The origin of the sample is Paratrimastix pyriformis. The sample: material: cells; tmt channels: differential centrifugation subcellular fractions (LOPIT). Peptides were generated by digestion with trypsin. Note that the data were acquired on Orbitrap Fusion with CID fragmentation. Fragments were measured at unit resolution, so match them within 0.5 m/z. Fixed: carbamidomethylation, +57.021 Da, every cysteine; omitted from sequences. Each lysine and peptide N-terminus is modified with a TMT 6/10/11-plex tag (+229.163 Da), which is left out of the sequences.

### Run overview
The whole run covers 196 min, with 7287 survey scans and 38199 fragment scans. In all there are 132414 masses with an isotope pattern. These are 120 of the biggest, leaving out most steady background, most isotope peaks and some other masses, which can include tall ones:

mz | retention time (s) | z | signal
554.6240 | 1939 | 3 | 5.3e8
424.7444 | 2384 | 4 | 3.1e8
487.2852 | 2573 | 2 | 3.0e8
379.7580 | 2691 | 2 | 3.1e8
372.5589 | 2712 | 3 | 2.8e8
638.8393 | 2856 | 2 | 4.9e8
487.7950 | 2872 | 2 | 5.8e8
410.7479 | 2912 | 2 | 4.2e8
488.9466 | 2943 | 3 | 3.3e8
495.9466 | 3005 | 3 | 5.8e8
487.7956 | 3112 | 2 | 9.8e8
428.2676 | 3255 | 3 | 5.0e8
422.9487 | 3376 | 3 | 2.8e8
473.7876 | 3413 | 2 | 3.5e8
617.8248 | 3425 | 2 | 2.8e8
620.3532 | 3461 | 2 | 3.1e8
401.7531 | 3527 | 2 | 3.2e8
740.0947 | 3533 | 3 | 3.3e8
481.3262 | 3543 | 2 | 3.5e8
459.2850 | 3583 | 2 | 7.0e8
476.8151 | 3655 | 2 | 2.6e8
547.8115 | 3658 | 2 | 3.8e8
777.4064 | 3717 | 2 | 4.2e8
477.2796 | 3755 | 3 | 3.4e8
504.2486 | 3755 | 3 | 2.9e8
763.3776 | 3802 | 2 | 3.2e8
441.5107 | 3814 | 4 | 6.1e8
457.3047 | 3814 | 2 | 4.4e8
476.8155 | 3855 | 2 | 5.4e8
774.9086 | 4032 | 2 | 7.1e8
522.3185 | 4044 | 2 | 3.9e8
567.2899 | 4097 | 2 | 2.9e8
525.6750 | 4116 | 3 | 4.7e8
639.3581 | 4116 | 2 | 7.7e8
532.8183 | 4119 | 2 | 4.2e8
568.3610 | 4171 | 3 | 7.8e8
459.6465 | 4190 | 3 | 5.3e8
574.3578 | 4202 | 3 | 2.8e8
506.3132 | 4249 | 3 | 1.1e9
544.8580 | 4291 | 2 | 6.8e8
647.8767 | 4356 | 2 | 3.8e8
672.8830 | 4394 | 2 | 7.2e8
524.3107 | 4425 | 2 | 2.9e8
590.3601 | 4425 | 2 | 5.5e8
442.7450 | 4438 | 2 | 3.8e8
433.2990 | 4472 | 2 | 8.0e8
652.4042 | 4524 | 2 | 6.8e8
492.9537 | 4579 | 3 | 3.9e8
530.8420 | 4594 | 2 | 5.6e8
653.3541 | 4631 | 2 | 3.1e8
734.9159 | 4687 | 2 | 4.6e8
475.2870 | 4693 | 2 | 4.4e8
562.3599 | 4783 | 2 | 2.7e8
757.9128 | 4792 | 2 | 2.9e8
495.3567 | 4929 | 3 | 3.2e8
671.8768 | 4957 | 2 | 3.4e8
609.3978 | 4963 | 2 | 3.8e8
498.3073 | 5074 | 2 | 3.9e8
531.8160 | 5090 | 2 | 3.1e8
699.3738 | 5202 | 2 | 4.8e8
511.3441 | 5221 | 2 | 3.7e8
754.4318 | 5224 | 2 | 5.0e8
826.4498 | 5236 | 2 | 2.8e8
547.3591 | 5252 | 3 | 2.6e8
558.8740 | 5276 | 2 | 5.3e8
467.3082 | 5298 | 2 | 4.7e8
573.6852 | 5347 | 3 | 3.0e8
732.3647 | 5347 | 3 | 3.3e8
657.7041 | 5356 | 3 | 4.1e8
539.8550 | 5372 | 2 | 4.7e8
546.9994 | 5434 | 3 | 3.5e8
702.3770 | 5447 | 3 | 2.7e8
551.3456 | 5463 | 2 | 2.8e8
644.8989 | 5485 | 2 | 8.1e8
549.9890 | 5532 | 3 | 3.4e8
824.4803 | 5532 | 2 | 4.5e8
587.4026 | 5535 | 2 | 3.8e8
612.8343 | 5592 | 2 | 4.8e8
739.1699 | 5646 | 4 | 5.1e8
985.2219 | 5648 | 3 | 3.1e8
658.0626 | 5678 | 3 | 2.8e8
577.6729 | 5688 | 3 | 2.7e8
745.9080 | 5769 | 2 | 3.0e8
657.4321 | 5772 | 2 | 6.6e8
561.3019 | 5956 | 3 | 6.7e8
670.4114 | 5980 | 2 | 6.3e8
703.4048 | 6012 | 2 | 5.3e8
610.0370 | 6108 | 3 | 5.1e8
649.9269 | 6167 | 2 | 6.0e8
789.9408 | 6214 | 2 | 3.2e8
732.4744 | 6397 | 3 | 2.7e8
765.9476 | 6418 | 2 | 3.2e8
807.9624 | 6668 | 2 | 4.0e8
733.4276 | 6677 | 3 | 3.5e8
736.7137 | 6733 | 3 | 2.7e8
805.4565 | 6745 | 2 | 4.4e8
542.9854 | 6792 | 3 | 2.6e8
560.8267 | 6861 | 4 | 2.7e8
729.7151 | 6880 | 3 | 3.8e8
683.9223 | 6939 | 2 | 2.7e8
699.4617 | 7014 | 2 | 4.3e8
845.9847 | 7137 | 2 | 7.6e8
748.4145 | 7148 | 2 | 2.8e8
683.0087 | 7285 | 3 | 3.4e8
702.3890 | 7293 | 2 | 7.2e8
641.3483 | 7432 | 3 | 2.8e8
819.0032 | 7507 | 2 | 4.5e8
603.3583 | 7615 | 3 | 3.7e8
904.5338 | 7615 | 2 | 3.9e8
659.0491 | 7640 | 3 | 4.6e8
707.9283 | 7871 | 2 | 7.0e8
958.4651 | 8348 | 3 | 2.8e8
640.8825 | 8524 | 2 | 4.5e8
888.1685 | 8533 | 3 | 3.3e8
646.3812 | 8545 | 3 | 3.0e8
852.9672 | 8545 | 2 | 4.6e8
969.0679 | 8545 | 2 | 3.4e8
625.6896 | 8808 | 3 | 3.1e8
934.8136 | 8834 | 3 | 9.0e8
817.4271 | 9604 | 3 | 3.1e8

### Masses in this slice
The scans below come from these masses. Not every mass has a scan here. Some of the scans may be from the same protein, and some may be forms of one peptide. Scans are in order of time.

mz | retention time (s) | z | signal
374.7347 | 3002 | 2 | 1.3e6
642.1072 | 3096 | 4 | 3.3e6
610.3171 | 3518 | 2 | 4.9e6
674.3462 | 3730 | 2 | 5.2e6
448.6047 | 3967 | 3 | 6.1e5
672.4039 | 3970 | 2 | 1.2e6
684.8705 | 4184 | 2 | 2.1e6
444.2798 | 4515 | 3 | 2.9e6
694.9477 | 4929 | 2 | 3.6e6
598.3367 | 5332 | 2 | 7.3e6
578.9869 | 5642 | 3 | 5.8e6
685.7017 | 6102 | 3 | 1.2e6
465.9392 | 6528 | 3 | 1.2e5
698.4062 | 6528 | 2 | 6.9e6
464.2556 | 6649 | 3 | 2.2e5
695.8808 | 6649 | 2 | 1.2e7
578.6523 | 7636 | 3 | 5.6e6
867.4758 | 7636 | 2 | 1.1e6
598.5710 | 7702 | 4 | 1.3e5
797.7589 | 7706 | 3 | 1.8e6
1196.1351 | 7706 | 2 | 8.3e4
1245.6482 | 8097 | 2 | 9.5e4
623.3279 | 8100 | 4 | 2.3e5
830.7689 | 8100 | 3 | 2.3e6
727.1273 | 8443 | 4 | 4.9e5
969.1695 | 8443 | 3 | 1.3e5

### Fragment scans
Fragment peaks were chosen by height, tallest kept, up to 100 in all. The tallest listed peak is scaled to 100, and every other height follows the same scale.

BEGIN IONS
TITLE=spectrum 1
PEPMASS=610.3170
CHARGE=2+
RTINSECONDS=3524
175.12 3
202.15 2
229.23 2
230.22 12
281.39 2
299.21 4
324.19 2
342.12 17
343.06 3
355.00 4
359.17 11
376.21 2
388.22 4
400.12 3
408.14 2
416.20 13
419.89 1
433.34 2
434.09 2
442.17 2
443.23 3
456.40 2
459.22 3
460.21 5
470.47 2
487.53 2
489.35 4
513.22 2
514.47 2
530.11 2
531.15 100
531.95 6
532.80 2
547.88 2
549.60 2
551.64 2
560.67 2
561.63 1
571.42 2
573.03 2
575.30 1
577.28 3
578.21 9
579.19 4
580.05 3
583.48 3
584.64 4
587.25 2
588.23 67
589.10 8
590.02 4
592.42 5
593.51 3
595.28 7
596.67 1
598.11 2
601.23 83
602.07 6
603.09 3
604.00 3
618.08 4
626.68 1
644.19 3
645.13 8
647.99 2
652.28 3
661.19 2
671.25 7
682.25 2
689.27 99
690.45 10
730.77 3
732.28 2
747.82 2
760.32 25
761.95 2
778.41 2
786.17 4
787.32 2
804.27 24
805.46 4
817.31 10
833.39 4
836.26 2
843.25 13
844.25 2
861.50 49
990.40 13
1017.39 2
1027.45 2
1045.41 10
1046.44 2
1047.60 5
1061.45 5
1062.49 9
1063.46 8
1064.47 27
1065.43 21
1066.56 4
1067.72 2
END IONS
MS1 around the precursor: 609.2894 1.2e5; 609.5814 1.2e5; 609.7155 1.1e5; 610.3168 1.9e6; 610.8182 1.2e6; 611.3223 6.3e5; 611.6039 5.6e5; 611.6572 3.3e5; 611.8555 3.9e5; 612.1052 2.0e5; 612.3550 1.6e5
Annotated peaks: y(1) at 175.12; y(3) at 359.17; y(4) at 460.21; y(7) at 689.27; y(8) at 804.27; b(1) at 416.20; b(5) at 760.32; b(6) at 861.50; b(8) at 1045.41; y(3)-NH3 at 342.12; y(4)-H2O at 442.17; y(4)-NH3 at 443.23; b(6)-H2O at 843.25; a(1) at 388.22; a(5) at 732.28; a(6) at 833.39; b(2) or y(5) at 531.15; precursor-H2O++ at 601.23; y(7) isotope at 690.45; y(8) isotope at 805.46; b(6)-H2O isotope at 844.25; b(8) isotope at 1046.44
Peptide call: WDSAATPSR
Confidence: 0.99
Source protein: Splicing factor 3B subunit 1 (PAPYR_8983, A0ABQ8UF48)

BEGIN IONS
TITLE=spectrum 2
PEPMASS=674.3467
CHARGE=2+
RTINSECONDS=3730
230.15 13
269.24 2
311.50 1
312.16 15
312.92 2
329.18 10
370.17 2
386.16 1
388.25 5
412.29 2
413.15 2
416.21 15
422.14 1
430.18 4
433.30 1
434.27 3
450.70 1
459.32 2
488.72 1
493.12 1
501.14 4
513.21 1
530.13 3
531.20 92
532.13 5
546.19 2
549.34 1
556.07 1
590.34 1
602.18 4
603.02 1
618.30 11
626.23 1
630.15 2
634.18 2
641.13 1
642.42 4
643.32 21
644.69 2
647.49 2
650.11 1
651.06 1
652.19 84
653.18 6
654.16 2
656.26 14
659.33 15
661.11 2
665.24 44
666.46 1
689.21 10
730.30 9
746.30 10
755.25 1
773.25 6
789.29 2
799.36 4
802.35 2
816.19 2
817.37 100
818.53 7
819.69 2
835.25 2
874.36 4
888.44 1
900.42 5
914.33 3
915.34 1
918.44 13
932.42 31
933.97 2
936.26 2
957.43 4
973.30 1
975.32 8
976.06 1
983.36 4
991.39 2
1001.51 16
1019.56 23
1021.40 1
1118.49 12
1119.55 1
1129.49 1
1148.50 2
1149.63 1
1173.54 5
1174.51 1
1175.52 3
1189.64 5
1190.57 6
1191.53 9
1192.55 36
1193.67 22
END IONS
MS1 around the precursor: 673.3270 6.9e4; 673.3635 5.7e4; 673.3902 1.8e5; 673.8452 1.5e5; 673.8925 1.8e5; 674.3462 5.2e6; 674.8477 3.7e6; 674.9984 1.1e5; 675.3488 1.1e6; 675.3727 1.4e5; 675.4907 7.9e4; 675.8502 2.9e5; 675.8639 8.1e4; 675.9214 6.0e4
Annotated peaks: y(3) at 329.18; y(4) at 430.18; y(6) at 602.18; y(7) at 659.33; y(8) at 730.30; y(9) at 817.37; y(10) at 932.42; b(1) at 416.21; b(3) at 618.30; b(4) at 689.21; b(5) at 746.30; b(7) at 918.44; b(8) at 1019.56; b(10) at 1173.54; y(3)-NH3 at 312.16; y(4)-H2O at 412.29; y(4)-NH3 at 413.15; y(10)-H2O at 914.33; b(7)-H2O at 900.42; b(8)-H2O at 1001.51; a(1) at 388.25; a(6) at 789.29; a(8) at 991.39; b(2) or y(5) at 531.20; precursor-H2O++ at 665.24; y(6) isotope at 603.02; y(9) isotope at 818.53; b(10) isotope at 1174.51
Peptide call: WDSAGATTPGR
Confidence: 0.99
Source protein: Splicing factor 3B subunit 1 (PAPYR_8983, A0ABQ8UF48)

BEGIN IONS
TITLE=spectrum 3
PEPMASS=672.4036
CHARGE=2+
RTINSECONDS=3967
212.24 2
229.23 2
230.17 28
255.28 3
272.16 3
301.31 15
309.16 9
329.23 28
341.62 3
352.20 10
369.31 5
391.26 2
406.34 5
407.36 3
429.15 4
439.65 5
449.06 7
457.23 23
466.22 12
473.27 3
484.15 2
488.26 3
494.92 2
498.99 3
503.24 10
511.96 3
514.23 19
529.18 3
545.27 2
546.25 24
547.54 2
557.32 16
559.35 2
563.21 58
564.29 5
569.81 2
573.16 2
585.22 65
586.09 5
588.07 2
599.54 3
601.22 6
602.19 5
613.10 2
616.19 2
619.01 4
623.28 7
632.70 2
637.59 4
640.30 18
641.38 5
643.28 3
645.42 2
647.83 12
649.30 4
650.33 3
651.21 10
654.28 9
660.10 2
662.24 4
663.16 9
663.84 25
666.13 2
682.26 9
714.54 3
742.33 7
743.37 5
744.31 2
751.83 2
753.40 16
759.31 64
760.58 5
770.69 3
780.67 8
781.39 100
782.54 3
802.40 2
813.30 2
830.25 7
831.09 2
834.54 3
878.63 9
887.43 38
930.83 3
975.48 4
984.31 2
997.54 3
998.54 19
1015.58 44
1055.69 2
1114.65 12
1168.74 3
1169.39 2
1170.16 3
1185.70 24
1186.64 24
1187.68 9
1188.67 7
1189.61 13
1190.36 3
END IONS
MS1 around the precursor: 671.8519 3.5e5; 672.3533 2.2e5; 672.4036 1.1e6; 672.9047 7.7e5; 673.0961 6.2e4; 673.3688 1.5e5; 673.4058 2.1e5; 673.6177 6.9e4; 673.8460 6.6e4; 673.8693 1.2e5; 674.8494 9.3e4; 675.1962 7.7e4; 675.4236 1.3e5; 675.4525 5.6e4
Annotated peaks: y(2) at 272.16; y(4) at 466.22; y(5) at 563.21; y(6) at 662.24; y(7) at 759.31; y(9) at 887.43; y(10) at 1015.58; b(1) at 329.23; b(2) at 457.23; b(3) at 514.23; b(4) at 585.22; b(5) at 682.26; b(6) at 781.39; b(8) at 975.48; y(3)-NH3 at 352.20; y(5)-H2O at 545.27; y(5)-NH3 at 546.25; y(7)-NH3 at 742.33; y(10)-NH3 at 998.54; a(1) at 301.31; a(2) at 429.15; a(4) at 557.32; a(6) at 753.40; precursor-H2O++ at 663.16; y(5) isotope at 564.29; b(4) isotope at 586.09; b(6) isotope at 782.54
Peptide call: VQGAPVPPPPR
Confidence: 0.99
Source protein: DUF590 family protein (PAPYR_6385, A0ABQ8UHW4)

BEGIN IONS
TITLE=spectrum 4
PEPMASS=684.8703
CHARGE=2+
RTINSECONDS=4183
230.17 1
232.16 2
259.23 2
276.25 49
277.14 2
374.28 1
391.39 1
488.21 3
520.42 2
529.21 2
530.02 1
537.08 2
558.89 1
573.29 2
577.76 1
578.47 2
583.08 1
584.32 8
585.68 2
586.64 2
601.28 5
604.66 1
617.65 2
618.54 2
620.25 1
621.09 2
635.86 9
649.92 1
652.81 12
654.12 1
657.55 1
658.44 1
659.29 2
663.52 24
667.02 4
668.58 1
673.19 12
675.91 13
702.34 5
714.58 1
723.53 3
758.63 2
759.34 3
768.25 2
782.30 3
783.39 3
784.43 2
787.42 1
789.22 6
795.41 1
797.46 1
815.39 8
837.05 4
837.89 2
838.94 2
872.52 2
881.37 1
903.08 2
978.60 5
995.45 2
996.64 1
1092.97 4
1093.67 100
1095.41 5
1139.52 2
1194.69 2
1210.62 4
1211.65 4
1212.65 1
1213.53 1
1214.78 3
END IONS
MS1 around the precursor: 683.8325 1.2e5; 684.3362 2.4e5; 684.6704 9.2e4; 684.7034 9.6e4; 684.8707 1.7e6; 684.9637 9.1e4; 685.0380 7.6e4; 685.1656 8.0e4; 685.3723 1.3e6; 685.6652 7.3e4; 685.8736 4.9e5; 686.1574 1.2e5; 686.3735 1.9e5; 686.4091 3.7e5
Annotated peaks: y(2) at 276.25; y(6) at 768.25; b(3) at 488.21; b(4) at 601.28; b(5) at 702.34; b(6) at 815.39; b(7) at 978.60; b(8) at 1093.67; b(9) at 1194.69; b(4)-NH3 at 584.32; precursor-H2O++ at 675.91
Peptide call: GSNITLYDTR
Confidence: 0.99
Source protein: WS beta-transducin repeats protein (PAPYR_721, A0ABQ8UZB0)

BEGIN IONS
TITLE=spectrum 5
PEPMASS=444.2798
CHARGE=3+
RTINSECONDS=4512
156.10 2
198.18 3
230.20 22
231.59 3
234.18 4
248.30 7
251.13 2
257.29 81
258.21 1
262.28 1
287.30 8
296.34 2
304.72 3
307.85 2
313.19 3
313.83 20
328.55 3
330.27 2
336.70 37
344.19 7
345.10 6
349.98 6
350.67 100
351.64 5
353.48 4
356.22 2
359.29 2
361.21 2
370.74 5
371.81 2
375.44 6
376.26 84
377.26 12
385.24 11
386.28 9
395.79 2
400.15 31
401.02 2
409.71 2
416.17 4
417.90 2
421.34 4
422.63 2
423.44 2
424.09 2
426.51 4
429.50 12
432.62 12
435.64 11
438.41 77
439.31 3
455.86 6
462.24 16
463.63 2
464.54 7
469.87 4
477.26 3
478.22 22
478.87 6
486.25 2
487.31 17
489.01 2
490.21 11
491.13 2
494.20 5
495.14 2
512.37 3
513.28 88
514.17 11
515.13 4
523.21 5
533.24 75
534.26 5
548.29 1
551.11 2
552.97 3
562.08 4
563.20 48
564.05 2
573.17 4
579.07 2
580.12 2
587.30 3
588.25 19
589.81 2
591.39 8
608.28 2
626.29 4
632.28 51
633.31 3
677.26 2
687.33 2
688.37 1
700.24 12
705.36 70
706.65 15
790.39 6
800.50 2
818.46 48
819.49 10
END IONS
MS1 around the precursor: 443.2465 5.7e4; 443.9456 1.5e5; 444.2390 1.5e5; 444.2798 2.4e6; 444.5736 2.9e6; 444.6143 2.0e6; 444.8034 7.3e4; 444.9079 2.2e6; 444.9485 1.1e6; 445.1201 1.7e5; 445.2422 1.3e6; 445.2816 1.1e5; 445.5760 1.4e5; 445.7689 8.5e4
Annotated peaks: y(1) at 376.26; y(2) at 513.28; y(2)++ at 257.29; y(3) at 626.29; y(3)++ at 313.83; y(4)++ at 370.74; y(5)++ at 421.34; b(2) at 490.21; b(3) at 591.39; b(4) at 705.36; b(5) at 818.46; a(2) at 462.24; a(3) at 563.20; b(6)++ or y(6)++ at 478.22; precursor-H2O+++ at 438.41; b(2) isotope at 491.13; y(2) isotope at 514.17; b(5) isotope at 819.49
Peptide call: FITNIHK
Confidence: 0.99
Source protein: Ubiquitin hydrolase (PAPYR_2143, A0ABQ8UTZ8)

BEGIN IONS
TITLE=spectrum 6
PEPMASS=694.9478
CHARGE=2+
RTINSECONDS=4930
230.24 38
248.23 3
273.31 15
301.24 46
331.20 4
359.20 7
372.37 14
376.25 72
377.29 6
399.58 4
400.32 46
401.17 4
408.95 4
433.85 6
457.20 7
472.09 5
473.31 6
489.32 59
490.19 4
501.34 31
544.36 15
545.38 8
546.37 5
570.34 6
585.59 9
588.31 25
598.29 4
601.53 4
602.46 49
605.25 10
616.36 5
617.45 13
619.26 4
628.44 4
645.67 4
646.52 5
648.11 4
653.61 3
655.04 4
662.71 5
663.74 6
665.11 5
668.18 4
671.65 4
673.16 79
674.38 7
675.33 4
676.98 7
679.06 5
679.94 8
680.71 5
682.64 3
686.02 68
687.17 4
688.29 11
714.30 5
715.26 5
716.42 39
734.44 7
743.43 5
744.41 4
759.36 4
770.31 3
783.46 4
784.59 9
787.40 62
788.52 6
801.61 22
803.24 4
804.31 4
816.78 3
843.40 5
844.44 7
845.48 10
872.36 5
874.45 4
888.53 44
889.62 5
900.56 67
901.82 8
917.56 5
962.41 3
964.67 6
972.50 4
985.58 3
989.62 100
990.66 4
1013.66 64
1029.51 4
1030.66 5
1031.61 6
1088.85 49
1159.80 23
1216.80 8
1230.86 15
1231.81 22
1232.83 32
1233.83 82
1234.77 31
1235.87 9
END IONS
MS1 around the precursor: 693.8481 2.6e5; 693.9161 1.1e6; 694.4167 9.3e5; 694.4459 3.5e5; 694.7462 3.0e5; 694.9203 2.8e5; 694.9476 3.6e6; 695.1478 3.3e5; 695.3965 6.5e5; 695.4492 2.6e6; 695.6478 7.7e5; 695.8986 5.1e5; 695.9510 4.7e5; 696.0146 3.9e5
Annotated peaks: y(1) at 376.25; y(2) at 489.32; y(3) at 602.46; y(5) at 801.61; y(6) at 888.53; y(7) at 989.62; y(8) at 1088.85; b(1) at 301.24; b(2) at 400.32; b(3) at 501.34; b(4) at 588.31; b(5) at 716.42; b(6) at 787.40; b(7) at 900.56; b(8) at 1013.66; y(5)-NH3 at 784.59; b(4)-H2O at 570.34; a(1) at 273.31; a(2) at 372.37; a(3) at 473.31; precursor-H2O++ at 686.02; y(1) isotope at 377.29; b(2) isotope at 401.17; y(2) isotope at 490.19; b(6) isotope at 788.52; y(6) isotope at 889.62; y(7) isotope at 990.66
Peptide call: AVTSQALLK
Confidence: 0.99
Source protein: Ubiquitin hydrolase (PAPYR_2143, A0ABQ8UTZ8)

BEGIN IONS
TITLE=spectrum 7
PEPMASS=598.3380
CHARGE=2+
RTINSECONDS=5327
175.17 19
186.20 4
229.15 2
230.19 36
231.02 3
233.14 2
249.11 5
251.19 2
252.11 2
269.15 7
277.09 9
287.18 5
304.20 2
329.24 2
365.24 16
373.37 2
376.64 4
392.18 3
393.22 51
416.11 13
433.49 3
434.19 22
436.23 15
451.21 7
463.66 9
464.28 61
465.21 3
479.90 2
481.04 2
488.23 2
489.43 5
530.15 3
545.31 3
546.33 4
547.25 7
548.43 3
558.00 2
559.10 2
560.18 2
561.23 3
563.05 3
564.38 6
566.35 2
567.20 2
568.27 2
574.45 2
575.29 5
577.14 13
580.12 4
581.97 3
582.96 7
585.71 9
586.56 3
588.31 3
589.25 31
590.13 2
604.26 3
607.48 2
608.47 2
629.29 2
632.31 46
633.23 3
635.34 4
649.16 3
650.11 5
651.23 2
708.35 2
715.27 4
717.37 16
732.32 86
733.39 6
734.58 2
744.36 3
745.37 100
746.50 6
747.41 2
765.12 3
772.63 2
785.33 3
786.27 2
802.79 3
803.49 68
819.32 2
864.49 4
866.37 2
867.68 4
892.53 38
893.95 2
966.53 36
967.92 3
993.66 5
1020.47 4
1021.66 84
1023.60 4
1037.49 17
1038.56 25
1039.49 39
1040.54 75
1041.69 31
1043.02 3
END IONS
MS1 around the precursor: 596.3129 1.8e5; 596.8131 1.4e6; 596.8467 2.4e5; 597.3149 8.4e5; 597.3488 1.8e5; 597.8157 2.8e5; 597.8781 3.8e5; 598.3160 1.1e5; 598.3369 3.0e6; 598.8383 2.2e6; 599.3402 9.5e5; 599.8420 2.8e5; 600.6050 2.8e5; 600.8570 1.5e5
Annotated peaks: y(1) at 175.17; y(2) at 304.20; y(3) at 451.21; y(4) at 564.38; y(5) at 635.34; y(6) at 732.32; y(7) at 803.49; b(1) at 393.22; b(2) at 464.28; b(3) at 561.23; b(4) at 632.31; b(5) at 745.37; b(6) at 892.53; b(7) at 1021.66; y(2)-NH3 at 287.18; y(3)-NH3 at 434.19; y(4)-H2O at 546.33; a(1) at 365.24; a(2) at 436.23; a(5) at 717.37; a(6) at 864.49; precursor-H2O++ at 589.25; b(2) isotope at 465.21; b(4) isotope at 633.23; y(6) isotope at 733.39; b(5) isotope at 746.50
Peptide call: YAPAIFER
Confidence: 0.99
Source protein: Ubiquitin hydrolase (PAPYR_2143, A0ABQ8UTZ8)

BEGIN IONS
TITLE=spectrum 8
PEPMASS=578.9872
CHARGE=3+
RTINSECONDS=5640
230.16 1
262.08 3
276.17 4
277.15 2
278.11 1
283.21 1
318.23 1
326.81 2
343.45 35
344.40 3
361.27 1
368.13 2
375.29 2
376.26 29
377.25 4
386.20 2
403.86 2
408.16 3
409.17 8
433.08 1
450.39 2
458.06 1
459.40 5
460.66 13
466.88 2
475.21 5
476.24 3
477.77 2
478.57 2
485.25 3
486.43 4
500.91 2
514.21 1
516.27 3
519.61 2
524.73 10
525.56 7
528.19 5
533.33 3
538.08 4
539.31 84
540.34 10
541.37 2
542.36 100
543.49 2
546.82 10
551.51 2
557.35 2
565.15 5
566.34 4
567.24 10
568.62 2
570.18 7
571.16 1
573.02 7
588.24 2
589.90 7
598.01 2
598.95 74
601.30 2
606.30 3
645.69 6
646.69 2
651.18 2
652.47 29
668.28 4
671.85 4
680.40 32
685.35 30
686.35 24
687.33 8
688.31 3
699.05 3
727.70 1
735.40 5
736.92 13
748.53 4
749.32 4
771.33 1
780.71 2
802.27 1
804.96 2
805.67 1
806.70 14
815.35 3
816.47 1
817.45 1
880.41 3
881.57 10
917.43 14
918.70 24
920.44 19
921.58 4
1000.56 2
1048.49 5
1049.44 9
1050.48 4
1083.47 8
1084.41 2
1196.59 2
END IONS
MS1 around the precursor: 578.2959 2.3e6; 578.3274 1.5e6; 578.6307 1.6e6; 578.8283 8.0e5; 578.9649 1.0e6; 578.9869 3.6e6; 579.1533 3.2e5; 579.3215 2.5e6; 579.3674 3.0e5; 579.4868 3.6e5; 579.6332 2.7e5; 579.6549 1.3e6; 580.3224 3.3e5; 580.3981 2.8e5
Annotated peaks: y(1) at 376.26; y(2) at 539.31; y(3) at 652.47; y(6) at 1000.56; b(3) at 606.30; b(4) at 735.40; b(5)++ at 403.86; b(6) at 920.44; b(6)++ at 460.66; b(7) at 1083.47; b(7)++ at 542.36; b(8) at 1196.59; b(8)++ at 598.95; b(9)++ at 680.40; y(1) isotope at 377.25; y(2) isotope at 540.34; b(6) isotope at 921.58; b(7) isotope at 1084.41
Peptide call: NVYEANYLYK
Confidence: 0.99
Source protein: Ubiquitin hydrolase (PAPYR_2143, A0ABQ8UTZ8)

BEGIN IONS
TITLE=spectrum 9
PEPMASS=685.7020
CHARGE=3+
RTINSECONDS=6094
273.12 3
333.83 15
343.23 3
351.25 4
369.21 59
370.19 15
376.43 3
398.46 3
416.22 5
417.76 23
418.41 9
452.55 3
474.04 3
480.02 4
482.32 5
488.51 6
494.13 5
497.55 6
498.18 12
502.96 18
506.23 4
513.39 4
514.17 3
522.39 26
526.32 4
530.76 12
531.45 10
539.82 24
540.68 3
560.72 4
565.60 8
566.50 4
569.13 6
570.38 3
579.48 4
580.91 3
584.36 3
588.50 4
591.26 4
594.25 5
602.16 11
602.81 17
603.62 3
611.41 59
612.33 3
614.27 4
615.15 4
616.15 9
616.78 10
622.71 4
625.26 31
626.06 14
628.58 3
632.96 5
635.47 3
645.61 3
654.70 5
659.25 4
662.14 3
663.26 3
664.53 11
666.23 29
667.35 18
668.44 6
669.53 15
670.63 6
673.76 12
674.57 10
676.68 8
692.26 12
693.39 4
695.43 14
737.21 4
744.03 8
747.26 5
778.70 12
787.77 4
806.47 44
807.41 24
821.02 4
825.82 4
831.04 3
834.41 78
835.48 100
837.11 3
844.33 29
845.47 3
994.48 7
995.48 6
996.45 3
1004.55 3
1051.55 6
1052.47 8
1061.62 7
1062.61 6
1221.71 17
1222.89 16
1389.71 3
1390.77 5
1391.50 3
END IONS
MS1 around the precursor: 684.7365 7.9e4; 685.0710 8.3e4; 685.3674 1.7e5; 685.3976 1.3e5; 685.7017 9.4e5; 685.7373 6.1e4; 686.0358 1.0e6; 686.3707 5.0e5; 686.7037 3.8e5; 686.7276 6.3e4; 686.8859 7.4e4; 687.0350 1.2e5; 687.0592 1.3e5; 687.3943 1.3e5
Annotated peaks: y(3) at 369.21; y(4) at 482.32; y(6) at 666.23; y(6)++ at 333.83; y(8) at 834.41; y(8)++ at 417.76; y(9) at 994.48; y(9)++ at 498.18; y(10) at 1051.55; y(10)++ at 526.32; y(12)++ at 625.26; b(1) at 343.23; b(2) at 506.23; b(4) at 692.26; b(5) at 806.47; b(7) at 1004.55; b(7)++ at 502.96; b(8) at 1061.62; b(8)++ at 531.45; b(9) at 1221.71; b(9)++ at 611.41; b(11) at 1389.71; b(11)++ at 695.43; b(12)++ at 744.03; b(14)++ at 844.33; b(8)-H2O++ at 522.39; y(3) isotope at 370.19; b(4) isotope at 693.39; b(5) isotope at 807.41; b(8) isotope at 1062.61; b(9) isotope at 1222.89
Peptide call: LYSVNPTGCPAPSLPPR
Confidence: 0.99
Source protein: WS beta-transducin repeats protein (PAPYR_721, A0ABQ8UZB0)

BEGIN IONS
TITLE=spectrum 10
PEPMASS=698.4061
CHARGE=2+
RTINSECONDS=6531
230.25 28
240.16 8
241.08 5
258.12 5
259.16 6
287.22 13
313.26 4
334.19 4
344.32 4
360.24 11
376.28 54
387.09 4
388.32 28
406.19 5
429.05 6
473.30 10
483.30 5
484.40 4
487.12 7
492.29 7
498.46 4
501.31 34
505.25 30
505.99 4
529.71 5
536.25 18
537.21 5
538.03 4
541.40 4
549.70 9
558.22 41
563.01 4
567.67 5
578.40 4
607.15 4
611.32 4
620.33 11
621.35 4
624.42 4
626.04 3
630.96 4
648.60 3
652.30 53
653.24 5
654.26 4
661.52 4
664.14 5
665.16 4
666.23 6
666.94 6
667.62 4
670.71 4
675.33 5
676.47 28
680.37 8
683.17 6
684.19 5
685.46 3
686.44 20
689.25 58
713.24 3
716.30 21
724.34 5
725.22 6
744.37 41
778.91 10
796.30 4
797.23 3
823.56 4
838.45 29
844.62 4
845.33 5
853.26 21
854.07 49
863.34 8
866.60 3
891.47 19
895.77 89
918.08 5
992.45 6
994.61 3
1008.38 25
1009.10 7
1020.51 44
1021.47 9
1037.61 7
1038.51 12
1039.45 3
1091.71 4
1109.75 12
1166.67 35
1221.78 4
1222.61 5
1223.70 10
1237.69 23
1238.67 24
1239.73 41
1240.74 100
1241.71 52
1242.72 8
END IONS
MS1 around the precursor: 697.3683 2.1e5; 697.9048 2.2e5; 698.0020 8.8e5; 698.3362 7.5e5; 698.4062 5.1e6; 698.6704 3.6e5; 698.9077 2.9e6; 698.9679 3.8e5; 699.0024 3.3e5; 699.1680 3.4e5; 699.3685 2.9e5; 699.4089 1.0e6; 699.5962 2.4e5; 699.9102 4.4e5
Annotated peaks: y(1) at 376.28; y(2) at 505.25; y(3) at 652.30; y(4) at 838.45; y(7) at 1109.75; b(1) at 287.22; b(2) at 388.32; b(3) at 501.31; b(4) at 558.22; b(5) at 744.37; b(6) at 891.47; b(7) at 1020.51; b(3)-H2O at 483.30; a(1) at 259.16; a(2) at 360.24; a(3) at 473.30; precursor-H2O++ at 689.25; y(3) isotope at 653.24; b(7) isotope at 1021.47
Peptide call: GTLGWFEK
Confidence: 0.99
Source protein: Ubiquitin hydrolase (PAPYR_2143, A0ABQ8UTZ8)

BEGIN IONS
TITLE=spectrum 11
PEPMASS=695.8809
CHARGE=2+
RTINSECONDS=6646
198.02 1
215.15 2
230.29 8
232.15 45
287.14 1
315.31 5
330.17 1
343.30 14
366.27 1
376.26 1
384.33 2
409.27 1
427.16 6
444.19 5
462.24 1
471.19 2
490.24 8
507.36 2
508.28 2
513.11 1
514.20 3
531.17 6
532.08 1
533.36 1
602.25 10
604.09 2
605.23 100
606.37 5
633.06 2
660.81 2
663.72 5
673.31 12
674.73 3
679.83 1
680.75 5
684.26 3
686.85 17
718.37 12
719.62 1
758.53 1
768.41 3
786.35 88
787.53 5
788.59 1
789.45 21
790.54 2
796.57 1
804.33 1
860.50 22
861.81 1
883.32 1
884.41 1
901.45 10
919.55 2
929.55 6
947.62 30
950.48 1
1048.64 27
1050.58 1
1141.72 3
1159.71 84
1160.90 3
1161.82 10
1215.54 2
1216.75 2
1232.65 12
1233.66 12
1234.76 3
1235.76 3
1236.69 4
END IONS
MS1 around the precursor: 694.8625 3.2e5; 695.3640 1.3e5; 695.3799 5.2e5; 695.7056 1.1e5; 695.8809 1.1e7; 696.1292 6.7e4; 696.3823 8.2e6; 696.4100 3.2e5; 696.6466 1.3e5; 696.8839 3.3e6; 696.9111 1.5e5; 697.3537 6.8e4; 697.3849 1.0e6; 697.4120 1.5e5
Annotated peaks: y(2) at 232.15; y(4) at 444.19; y(5) at 531.17; y(6) at 602.25; y(7) at 673.31; y(8) at 786.35; y(9) at 901.45; y(10) at 1048.64; b(1) at 343.30; b(2) at 490.24; b(3) at 605.23; b(4) at 718.37; b(5) at 789.45; b(6) at 860.50; b(7) at 947.62; b(9) at 1159.71; b(10) at 1216.75; y(2)-NH3 at 215.15; y(4)-NH3 at 427.16; y(5)-NH3 at 514.20; y(8)-H2O at 768.41; b(7)-H2O at 929.55; b(9)-H2O at 1141.72; a(1) at 315.31; a(7) at 919.55; precursor-H2O++ at 686.85; y(5) isotope at 532.08; b(3) isotope at 606.37; y(8) isotope at 787.53; b(5) isotope at 790.54; b(9) isotope at 1160.90
Peptide call: LFDLAASPDGR
Confidence: 0.99
Source protein: WS beta-transducin repeats protein (PAPYR_721, A0ABQ8UZB0)

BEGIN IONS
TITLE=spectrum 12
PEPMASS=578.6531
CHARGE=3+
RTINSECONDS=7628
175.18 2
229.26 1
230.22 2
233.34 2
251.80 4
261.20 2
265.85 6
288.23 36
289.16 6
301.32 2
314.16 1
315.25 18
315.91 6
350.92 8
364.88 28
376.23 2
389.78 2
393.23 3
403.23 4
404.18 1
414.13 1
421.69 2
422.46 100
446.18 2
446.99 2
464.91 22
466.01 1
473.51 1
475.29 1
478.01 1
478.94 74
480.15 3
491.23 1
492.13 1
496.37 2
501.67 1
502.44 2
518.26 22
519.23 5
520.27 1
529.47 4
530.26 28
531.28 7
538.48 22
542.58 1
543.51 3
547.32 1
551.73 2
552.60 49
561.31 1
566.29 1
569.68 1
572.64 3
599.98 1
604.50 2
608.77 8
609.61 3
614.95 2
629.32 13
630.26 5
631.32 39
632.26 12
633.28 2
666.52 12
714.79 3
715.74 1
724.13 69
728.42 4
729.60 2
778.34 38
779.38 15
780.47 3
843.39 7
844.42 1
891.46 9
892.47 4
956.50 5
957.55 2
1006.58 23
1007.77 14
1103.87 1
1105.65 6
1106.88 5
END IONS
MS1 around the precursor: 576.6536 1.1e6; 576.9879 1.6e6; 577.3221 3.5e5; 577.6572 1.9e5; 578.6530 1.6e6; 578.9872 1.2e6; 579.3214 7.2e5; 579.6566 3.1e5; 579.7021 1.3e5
Annotated peaks: y(1) at 175.18; y(2) at 288.23; y(3) at 403.23; y(4) at 518.26; y(5) at 631.32; y(6) at 778.34; y(7) at 891.46; y(8) at 1006.58; y(9) at 1105.65; b(1) at 393.23; b(2) at 530.26; b(2)++ at 265.85; b(3) at 629.32; b(3)++ at 315.25; b(4) at 728.42; b(4)++ at 364.88; b(5) at 843.39; b(5)++ at 422.46; b(6) at 956.50; b(6)++ at 478.94; b(7)++ at 552.60; b(8)++ at 608.77; b(9)++ at 666.52; b(10)++ at 724.13; y(3) isotope at 404.18; y(4) isotope at 519.23; b(2) isotope at 531.28; b(3) isotope at 630.26; y(5) isotope at 632.26; b(4) isotope at 729.60; y(6) isotope at 779.38; b(5) isotope at 844.42; y(7) isotope at 892.47; b(6) isotope at 957.55; y(8) isotope at 1007.77
Peptide call: YHVVDLFIDDLR
Confidence: 0.99
Source protein: Ubiquitin hydrolase (PAPYR_2143, A0ABQ8UTZ8)

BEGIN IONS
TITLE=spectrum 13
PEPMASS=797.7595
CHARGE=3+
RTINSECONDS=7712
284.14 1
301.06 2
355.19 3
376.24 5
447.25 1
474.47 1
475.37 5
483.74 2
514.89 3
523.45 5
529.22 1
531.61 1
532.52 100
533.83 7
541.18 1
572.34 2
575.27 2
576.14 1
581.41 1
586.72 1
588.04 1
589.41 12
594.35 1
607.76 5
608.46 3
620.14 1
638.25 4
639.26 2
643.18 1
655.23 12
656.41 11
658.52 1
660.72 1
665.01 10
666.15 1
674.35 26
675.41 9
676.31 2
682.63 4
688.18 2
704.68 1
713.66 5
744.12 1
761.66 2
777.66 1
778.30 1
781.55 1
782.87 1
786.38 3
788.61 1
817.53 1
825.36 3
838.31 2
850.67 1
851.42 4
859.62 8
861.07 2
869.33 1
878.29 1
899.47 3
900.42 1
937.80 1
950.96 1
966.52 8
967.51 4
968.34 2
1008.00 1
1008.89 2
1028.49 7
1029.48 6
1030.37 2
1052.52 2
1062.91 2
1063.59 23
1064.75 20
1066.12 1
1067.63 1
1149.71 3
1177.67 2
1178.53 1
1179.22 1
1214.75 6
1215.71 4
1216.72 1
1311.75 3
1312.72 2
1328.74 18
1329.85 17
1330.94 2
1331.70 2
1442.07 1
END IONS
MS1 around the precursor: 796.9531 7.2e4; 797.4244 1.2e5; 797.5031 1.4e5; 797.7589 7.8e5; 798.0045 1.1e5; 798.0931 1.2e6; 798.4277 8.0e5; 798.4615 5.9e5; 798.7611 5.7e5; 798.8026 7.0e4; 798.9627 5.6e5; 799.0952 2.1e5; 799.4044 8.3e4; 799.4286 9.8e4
Annotated peaks: y(1) at 376.24; y(2) at 475.37; y(6) at 966.52; y(7) at 1063.59; y(7)++ at 532.52; y(8) at 1177.67; y(8)++ at 589.41; y(9)++ at 682.63; y(12)++ at 859.62; b(4) at 674.35; b(6) at 899.47; b(7) at 1028.49; b(8) at 1214.75; b(8)++ at 607.76; b(9) at 1328.74; b(9)++ at 665.01; b(10)++ at 713.66; y(5)-H2O at 851.42; b(9)-NH3 at 1311.75; b(4) isotope at 675.41; b(6) isotope at 900.42; y(6) isotope at 967.51; b(7) isotope at 1029.48; y(7) isotope at 1064.75; y(8) isotope at 1178.53; b(8) isotope at 1215.71; b(9)-NH3 isotope at 1312.72; b(9) isotope at 1329.85
Peptide call: LMTVPQEWNPPACYVK
Confidence: 0.99
Source protein: Ubiquitin hydrolase (PAPYR_2143, A0ABQ8UTZ8)

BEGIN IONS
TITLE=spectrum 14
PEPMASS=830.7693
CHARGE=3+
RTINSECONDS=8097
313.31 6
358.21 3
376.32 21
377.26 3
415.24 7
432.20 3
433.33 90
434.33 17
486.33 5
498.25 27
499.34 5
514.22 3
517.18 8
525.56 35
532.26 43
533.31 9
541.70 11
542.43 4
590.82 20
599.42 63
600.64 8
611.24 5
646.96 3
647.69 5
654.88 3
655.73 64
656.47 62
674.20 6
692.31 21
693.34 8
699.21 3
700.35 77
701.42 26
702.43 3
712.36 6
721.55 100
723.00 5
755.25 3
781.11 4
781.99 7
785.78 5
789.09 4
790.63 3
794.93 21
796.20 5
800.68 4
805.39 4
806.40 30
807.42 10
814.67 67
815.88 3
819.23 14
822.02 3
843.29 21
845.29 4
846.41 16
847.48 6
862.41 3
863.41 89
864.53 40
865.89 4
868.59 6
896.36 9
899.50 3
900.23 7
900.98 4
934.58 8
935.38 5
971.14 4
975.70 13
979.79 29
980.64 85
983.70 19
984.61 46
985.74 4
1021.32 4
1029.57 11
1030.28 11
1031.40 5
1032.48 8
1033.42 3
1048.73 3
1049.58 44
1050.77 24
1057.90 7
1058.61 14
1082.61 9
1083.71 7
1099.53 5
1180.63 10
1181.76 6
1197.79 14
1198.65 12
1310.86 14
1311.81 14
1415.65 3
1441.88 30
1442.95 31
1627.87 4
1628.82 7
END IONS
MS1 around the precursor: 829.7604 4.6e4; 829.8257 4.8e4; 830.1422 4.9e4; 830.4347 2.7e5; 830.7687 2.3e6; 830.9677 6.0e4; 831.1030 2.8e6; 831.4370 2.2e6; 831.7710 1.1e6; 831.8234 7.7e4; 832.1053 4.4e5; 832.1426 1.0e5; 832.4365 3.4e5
Annotated peaks: y(1) at 376.32; y(2) at 433.33; y(3) at 532.26; y(4) at 692.31; y(5) at 806.40; y(6) at 863.41; y(6)++ at 432.20; y(7) at 1049.58; y(7)++ at 525.56; y(8) at 1180.63; y(14)++ at 896.36; b(3) at 486.33; b(5) at 700.35; b(7) at 868.59; b(9) at 1082.61; b(9)++ at 541.70; b(11) at 1310.86; b(11)++ at 655.73; b(12) at 1441.88; b(12)++ at 721.55; b(13) at 1627.87; b(13)++ at 814.67; b(14)++ at 843.29; b(16)++ at 979.79; y(6)-NH3 at 846.41; y(7)-NH3 at 1032.48; b(12)-H2O++ at 712.36; b(13)-H2O++ at 805.39; b(4) or b(10)++ at 599.42; b(17)++ or y(17)-H2O++ at 1029.57; y(1) isotope at 377.26; y(2) isotope at 434.33; y(3) isotope at 533.31; y(4) isotope at 693.34; b(5) isotope at 701.42; y(5) isotope at 807.42; y(6) isotope at 864.53; y(7)-NH3 isotope at 1033.42; y(7) isotope at 1050.77; b(9) isotope at 1083.71; y(8) isotope at 1181.76; b(11) isotope at 1311.81; b(12) isotope at 1442.95
Peptide call: ANALTPADVDLMWGNCVGK
Confidence: 0.99
Source protein: Ubiquitin hydrolase (PAPYR_2143, A0ABQ8UTZ8)

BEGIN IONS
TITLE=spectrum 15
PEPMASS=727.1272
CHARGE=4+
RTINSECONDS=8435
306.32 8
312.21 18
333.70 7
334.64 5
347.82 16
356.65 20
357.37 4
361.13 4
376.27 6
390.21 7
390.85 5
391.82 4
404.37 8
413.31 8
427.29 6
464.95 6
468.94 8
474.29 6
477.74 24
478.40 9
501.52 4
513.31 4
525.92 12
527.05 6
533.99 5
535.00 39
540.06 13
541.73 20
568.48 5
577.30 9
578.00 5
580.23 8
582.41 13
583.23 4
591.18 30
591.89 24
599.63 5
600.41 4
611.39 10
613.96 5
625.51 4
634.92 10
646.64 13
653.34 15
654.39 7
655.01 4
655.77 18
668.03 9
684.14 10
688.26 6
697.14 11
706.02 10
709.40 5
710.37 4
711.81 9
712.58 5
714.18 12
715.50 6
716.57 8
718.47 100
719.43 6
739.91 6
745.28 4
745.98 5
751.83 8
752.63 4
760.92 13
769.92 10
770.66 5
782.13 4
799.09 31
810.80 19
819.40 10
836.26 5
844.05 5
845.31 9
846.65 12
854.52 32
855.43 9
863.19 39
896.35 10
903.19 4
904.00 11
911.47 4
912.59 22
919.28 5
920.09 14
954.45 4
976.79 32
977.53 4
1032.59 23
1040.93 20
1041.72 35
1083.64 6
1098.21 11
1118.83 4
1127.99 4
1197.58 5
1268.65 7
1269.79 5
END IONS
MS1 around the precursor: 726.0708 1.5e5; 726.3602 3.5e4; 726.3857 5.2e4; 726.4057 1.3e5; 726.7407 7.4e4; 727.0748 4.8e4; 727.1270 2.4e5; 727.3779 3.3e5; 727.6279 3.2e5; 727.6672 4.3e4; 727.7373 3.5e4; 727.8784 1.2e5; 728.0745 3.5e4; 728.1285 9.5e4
Annotated peaks: y(2) at 312.21; y(3) at 427.29; y(4) at 540.06; y(5) at 653.34; y(7) at 896.35; y(8)++ at 541.73; y(9) at 1197.58; y(10) at 1268.65; y(10)++ at 634.92; y(13)++ at 799.09; y(14)++ at 863.19; y(16)++ at 976.79; y(17)++ at 1040.93; b(1) at 361.13; b(2) at 474.29; b(3) at 611.39; b(3)++ at 306.32; b(4)++ at 356.65; b(6) at 954.45; b(6)++ at 477.74; b(7)++ at 535.00; b(10)++ at 706.02; b(11)++ at 769.92; b(12)++ at 819.40; b(14)++ at 912.59; b(11)-H2O++ at 760.92; y(5) isotope at 654.39; y(10) isotope at 1269.79
Peptide call: MLHTIENIQTQVADWNEILDHR
Confidence: 0.99
Source protein: Ubiquitin hydrolase (PAPYR_2143, A0ABQ8UTZ8)

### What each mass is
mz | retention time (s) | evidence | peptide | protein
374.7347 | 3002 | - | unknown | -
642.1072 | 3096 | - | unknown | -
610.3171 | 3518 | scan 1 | WDSAATPSR | Splicing factor 3B subunit 1 (A0ABQ8UF48)
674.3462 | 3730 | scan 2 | WDSAGATTPGR | Splicing factor 3B subunit 1 (A0ABQ8UF48)
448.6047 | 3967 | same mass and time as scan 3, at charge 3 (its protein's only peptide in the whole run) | VQGAPVPPPPR | DUF590 family protein (A0ABQ8UHW4) (rests on one peptide)
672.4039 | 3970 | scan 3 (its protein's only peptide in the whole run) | VQGAPVPPPPR | DUF590 family protein (A0ABQ8UHW4) (rests on one peptide)
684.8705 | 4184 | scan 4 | GSNITLYDTR | WS beta-transducin repeats protein (A0ABQ8UZB0)
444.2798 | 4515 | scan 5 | FITNIHK | Ubiquitin hydrolase (A0ABQ8UTZ8)
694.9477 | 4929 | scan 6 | AVTSQALLK | Ubiquitin hydrolase (A0ABQ8UTZ8)
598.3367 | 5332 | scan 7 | YAPAIFER | Ubiquitin hydrolase (A0ABQ8UTZ8)
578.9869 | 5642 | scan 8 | NVYEANYLYK | Ubiquitin hydrolase (A0ABQ8UTZ8)
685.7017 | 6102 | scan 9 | LYSVNPTGCPAPSLPPR | WS beta-transducin repeats protein (A0ABQ8UZB0)
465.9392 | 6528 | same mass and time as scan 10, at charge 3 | GTLGWFEK | Ubiquitin hydrolase (A0ABQ8UTZ8)
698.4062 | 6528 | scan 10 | GTLGWFEK | Ubiquitin hydrolase (A0ABQ8UTZ8)
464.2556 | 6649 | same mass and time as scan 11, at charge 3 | LFDLAASPDGR | WS beta-transducin repeats protein (A0ABQ8UZB0)
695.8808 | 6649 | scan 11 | LFDLAASPDGR | WS beta-transducin repeats protein (A0ABQ8UZB0)
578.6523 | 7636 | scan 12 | YHVVDLFIDDLR | Ubiquitin hydrolase (A0ABQ8UTZ8)
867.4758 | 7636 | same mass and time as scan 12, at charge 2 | YHVVDLFIDDLR | Ubiquitin hydrolase (A0ABQ8UTZ8)
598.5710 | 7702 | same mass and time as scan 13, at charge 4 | LMTVPQEWNPPACYVK | Ubiquitin hydrolase (A0ABQ8UTZ8)
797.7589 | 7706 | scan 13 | LMTVPQEWNPPACYVK | Ubiquitin hydrolase (A0ABQ8UTZ8)
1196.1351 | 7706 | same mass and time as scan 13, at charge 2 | LMTVPQEWNPPACYVK | Ubiquitin hydrolase (A0ABQ8UTZ8)
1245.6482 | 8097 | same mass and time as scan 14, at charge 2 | ANALTPADVDLMWGNCVGK | Ubiquitin hydrolase (A0ABQ8UTZ8)
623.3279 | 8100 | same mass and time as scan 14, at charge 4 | ANALTPADVDLMWGNCVGK | Ubiquitin hydrolase (A0ABQ8UTZ8)
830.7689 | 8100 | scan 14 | ANALTPADVDLMWGNCVGK | Ubiquitin hydrolase (A0ABQ8UTZ8)
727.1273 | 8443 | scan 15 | MLHTIENIQTQVADWNEILDHR | Ubiquitin hydrolase (A0ABQ8UTZ8)
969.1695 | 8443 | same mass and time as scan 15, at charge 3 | MLHTIENIQTQVADWNEILDHR | Ubiquitin hydrolase (A0ABQ8UTZ8)

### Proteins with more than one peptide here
- Scans 1 and 2: 2 peptides of Splicing factor 3B subunit 1 (PAPYR_8983, A0ABQ8UF48). These scans cover residues 17-27 and 57-65 of its 204 residues.
- Scans 4, 9 and 11: 3 peptides of WS beta-transducin repeats protein (PAPYR_721, A0ABQ8UZB0). These scans cover residues 214-224, 309-325 and 340-349 of its 394 residues.
- Scans 5, 6, 7, 8, 10, 12, 13, 14 and 15: 9 peptides of Ubiquitin hydrolase (PAPYR_2143, A0ABQ8UTZ8). These scans cover residues 62-68, 187-202, 223-230, 318-327, 372-390, 439-447, 587-598, 670-677 and 1016-1037 of its 1074 residues.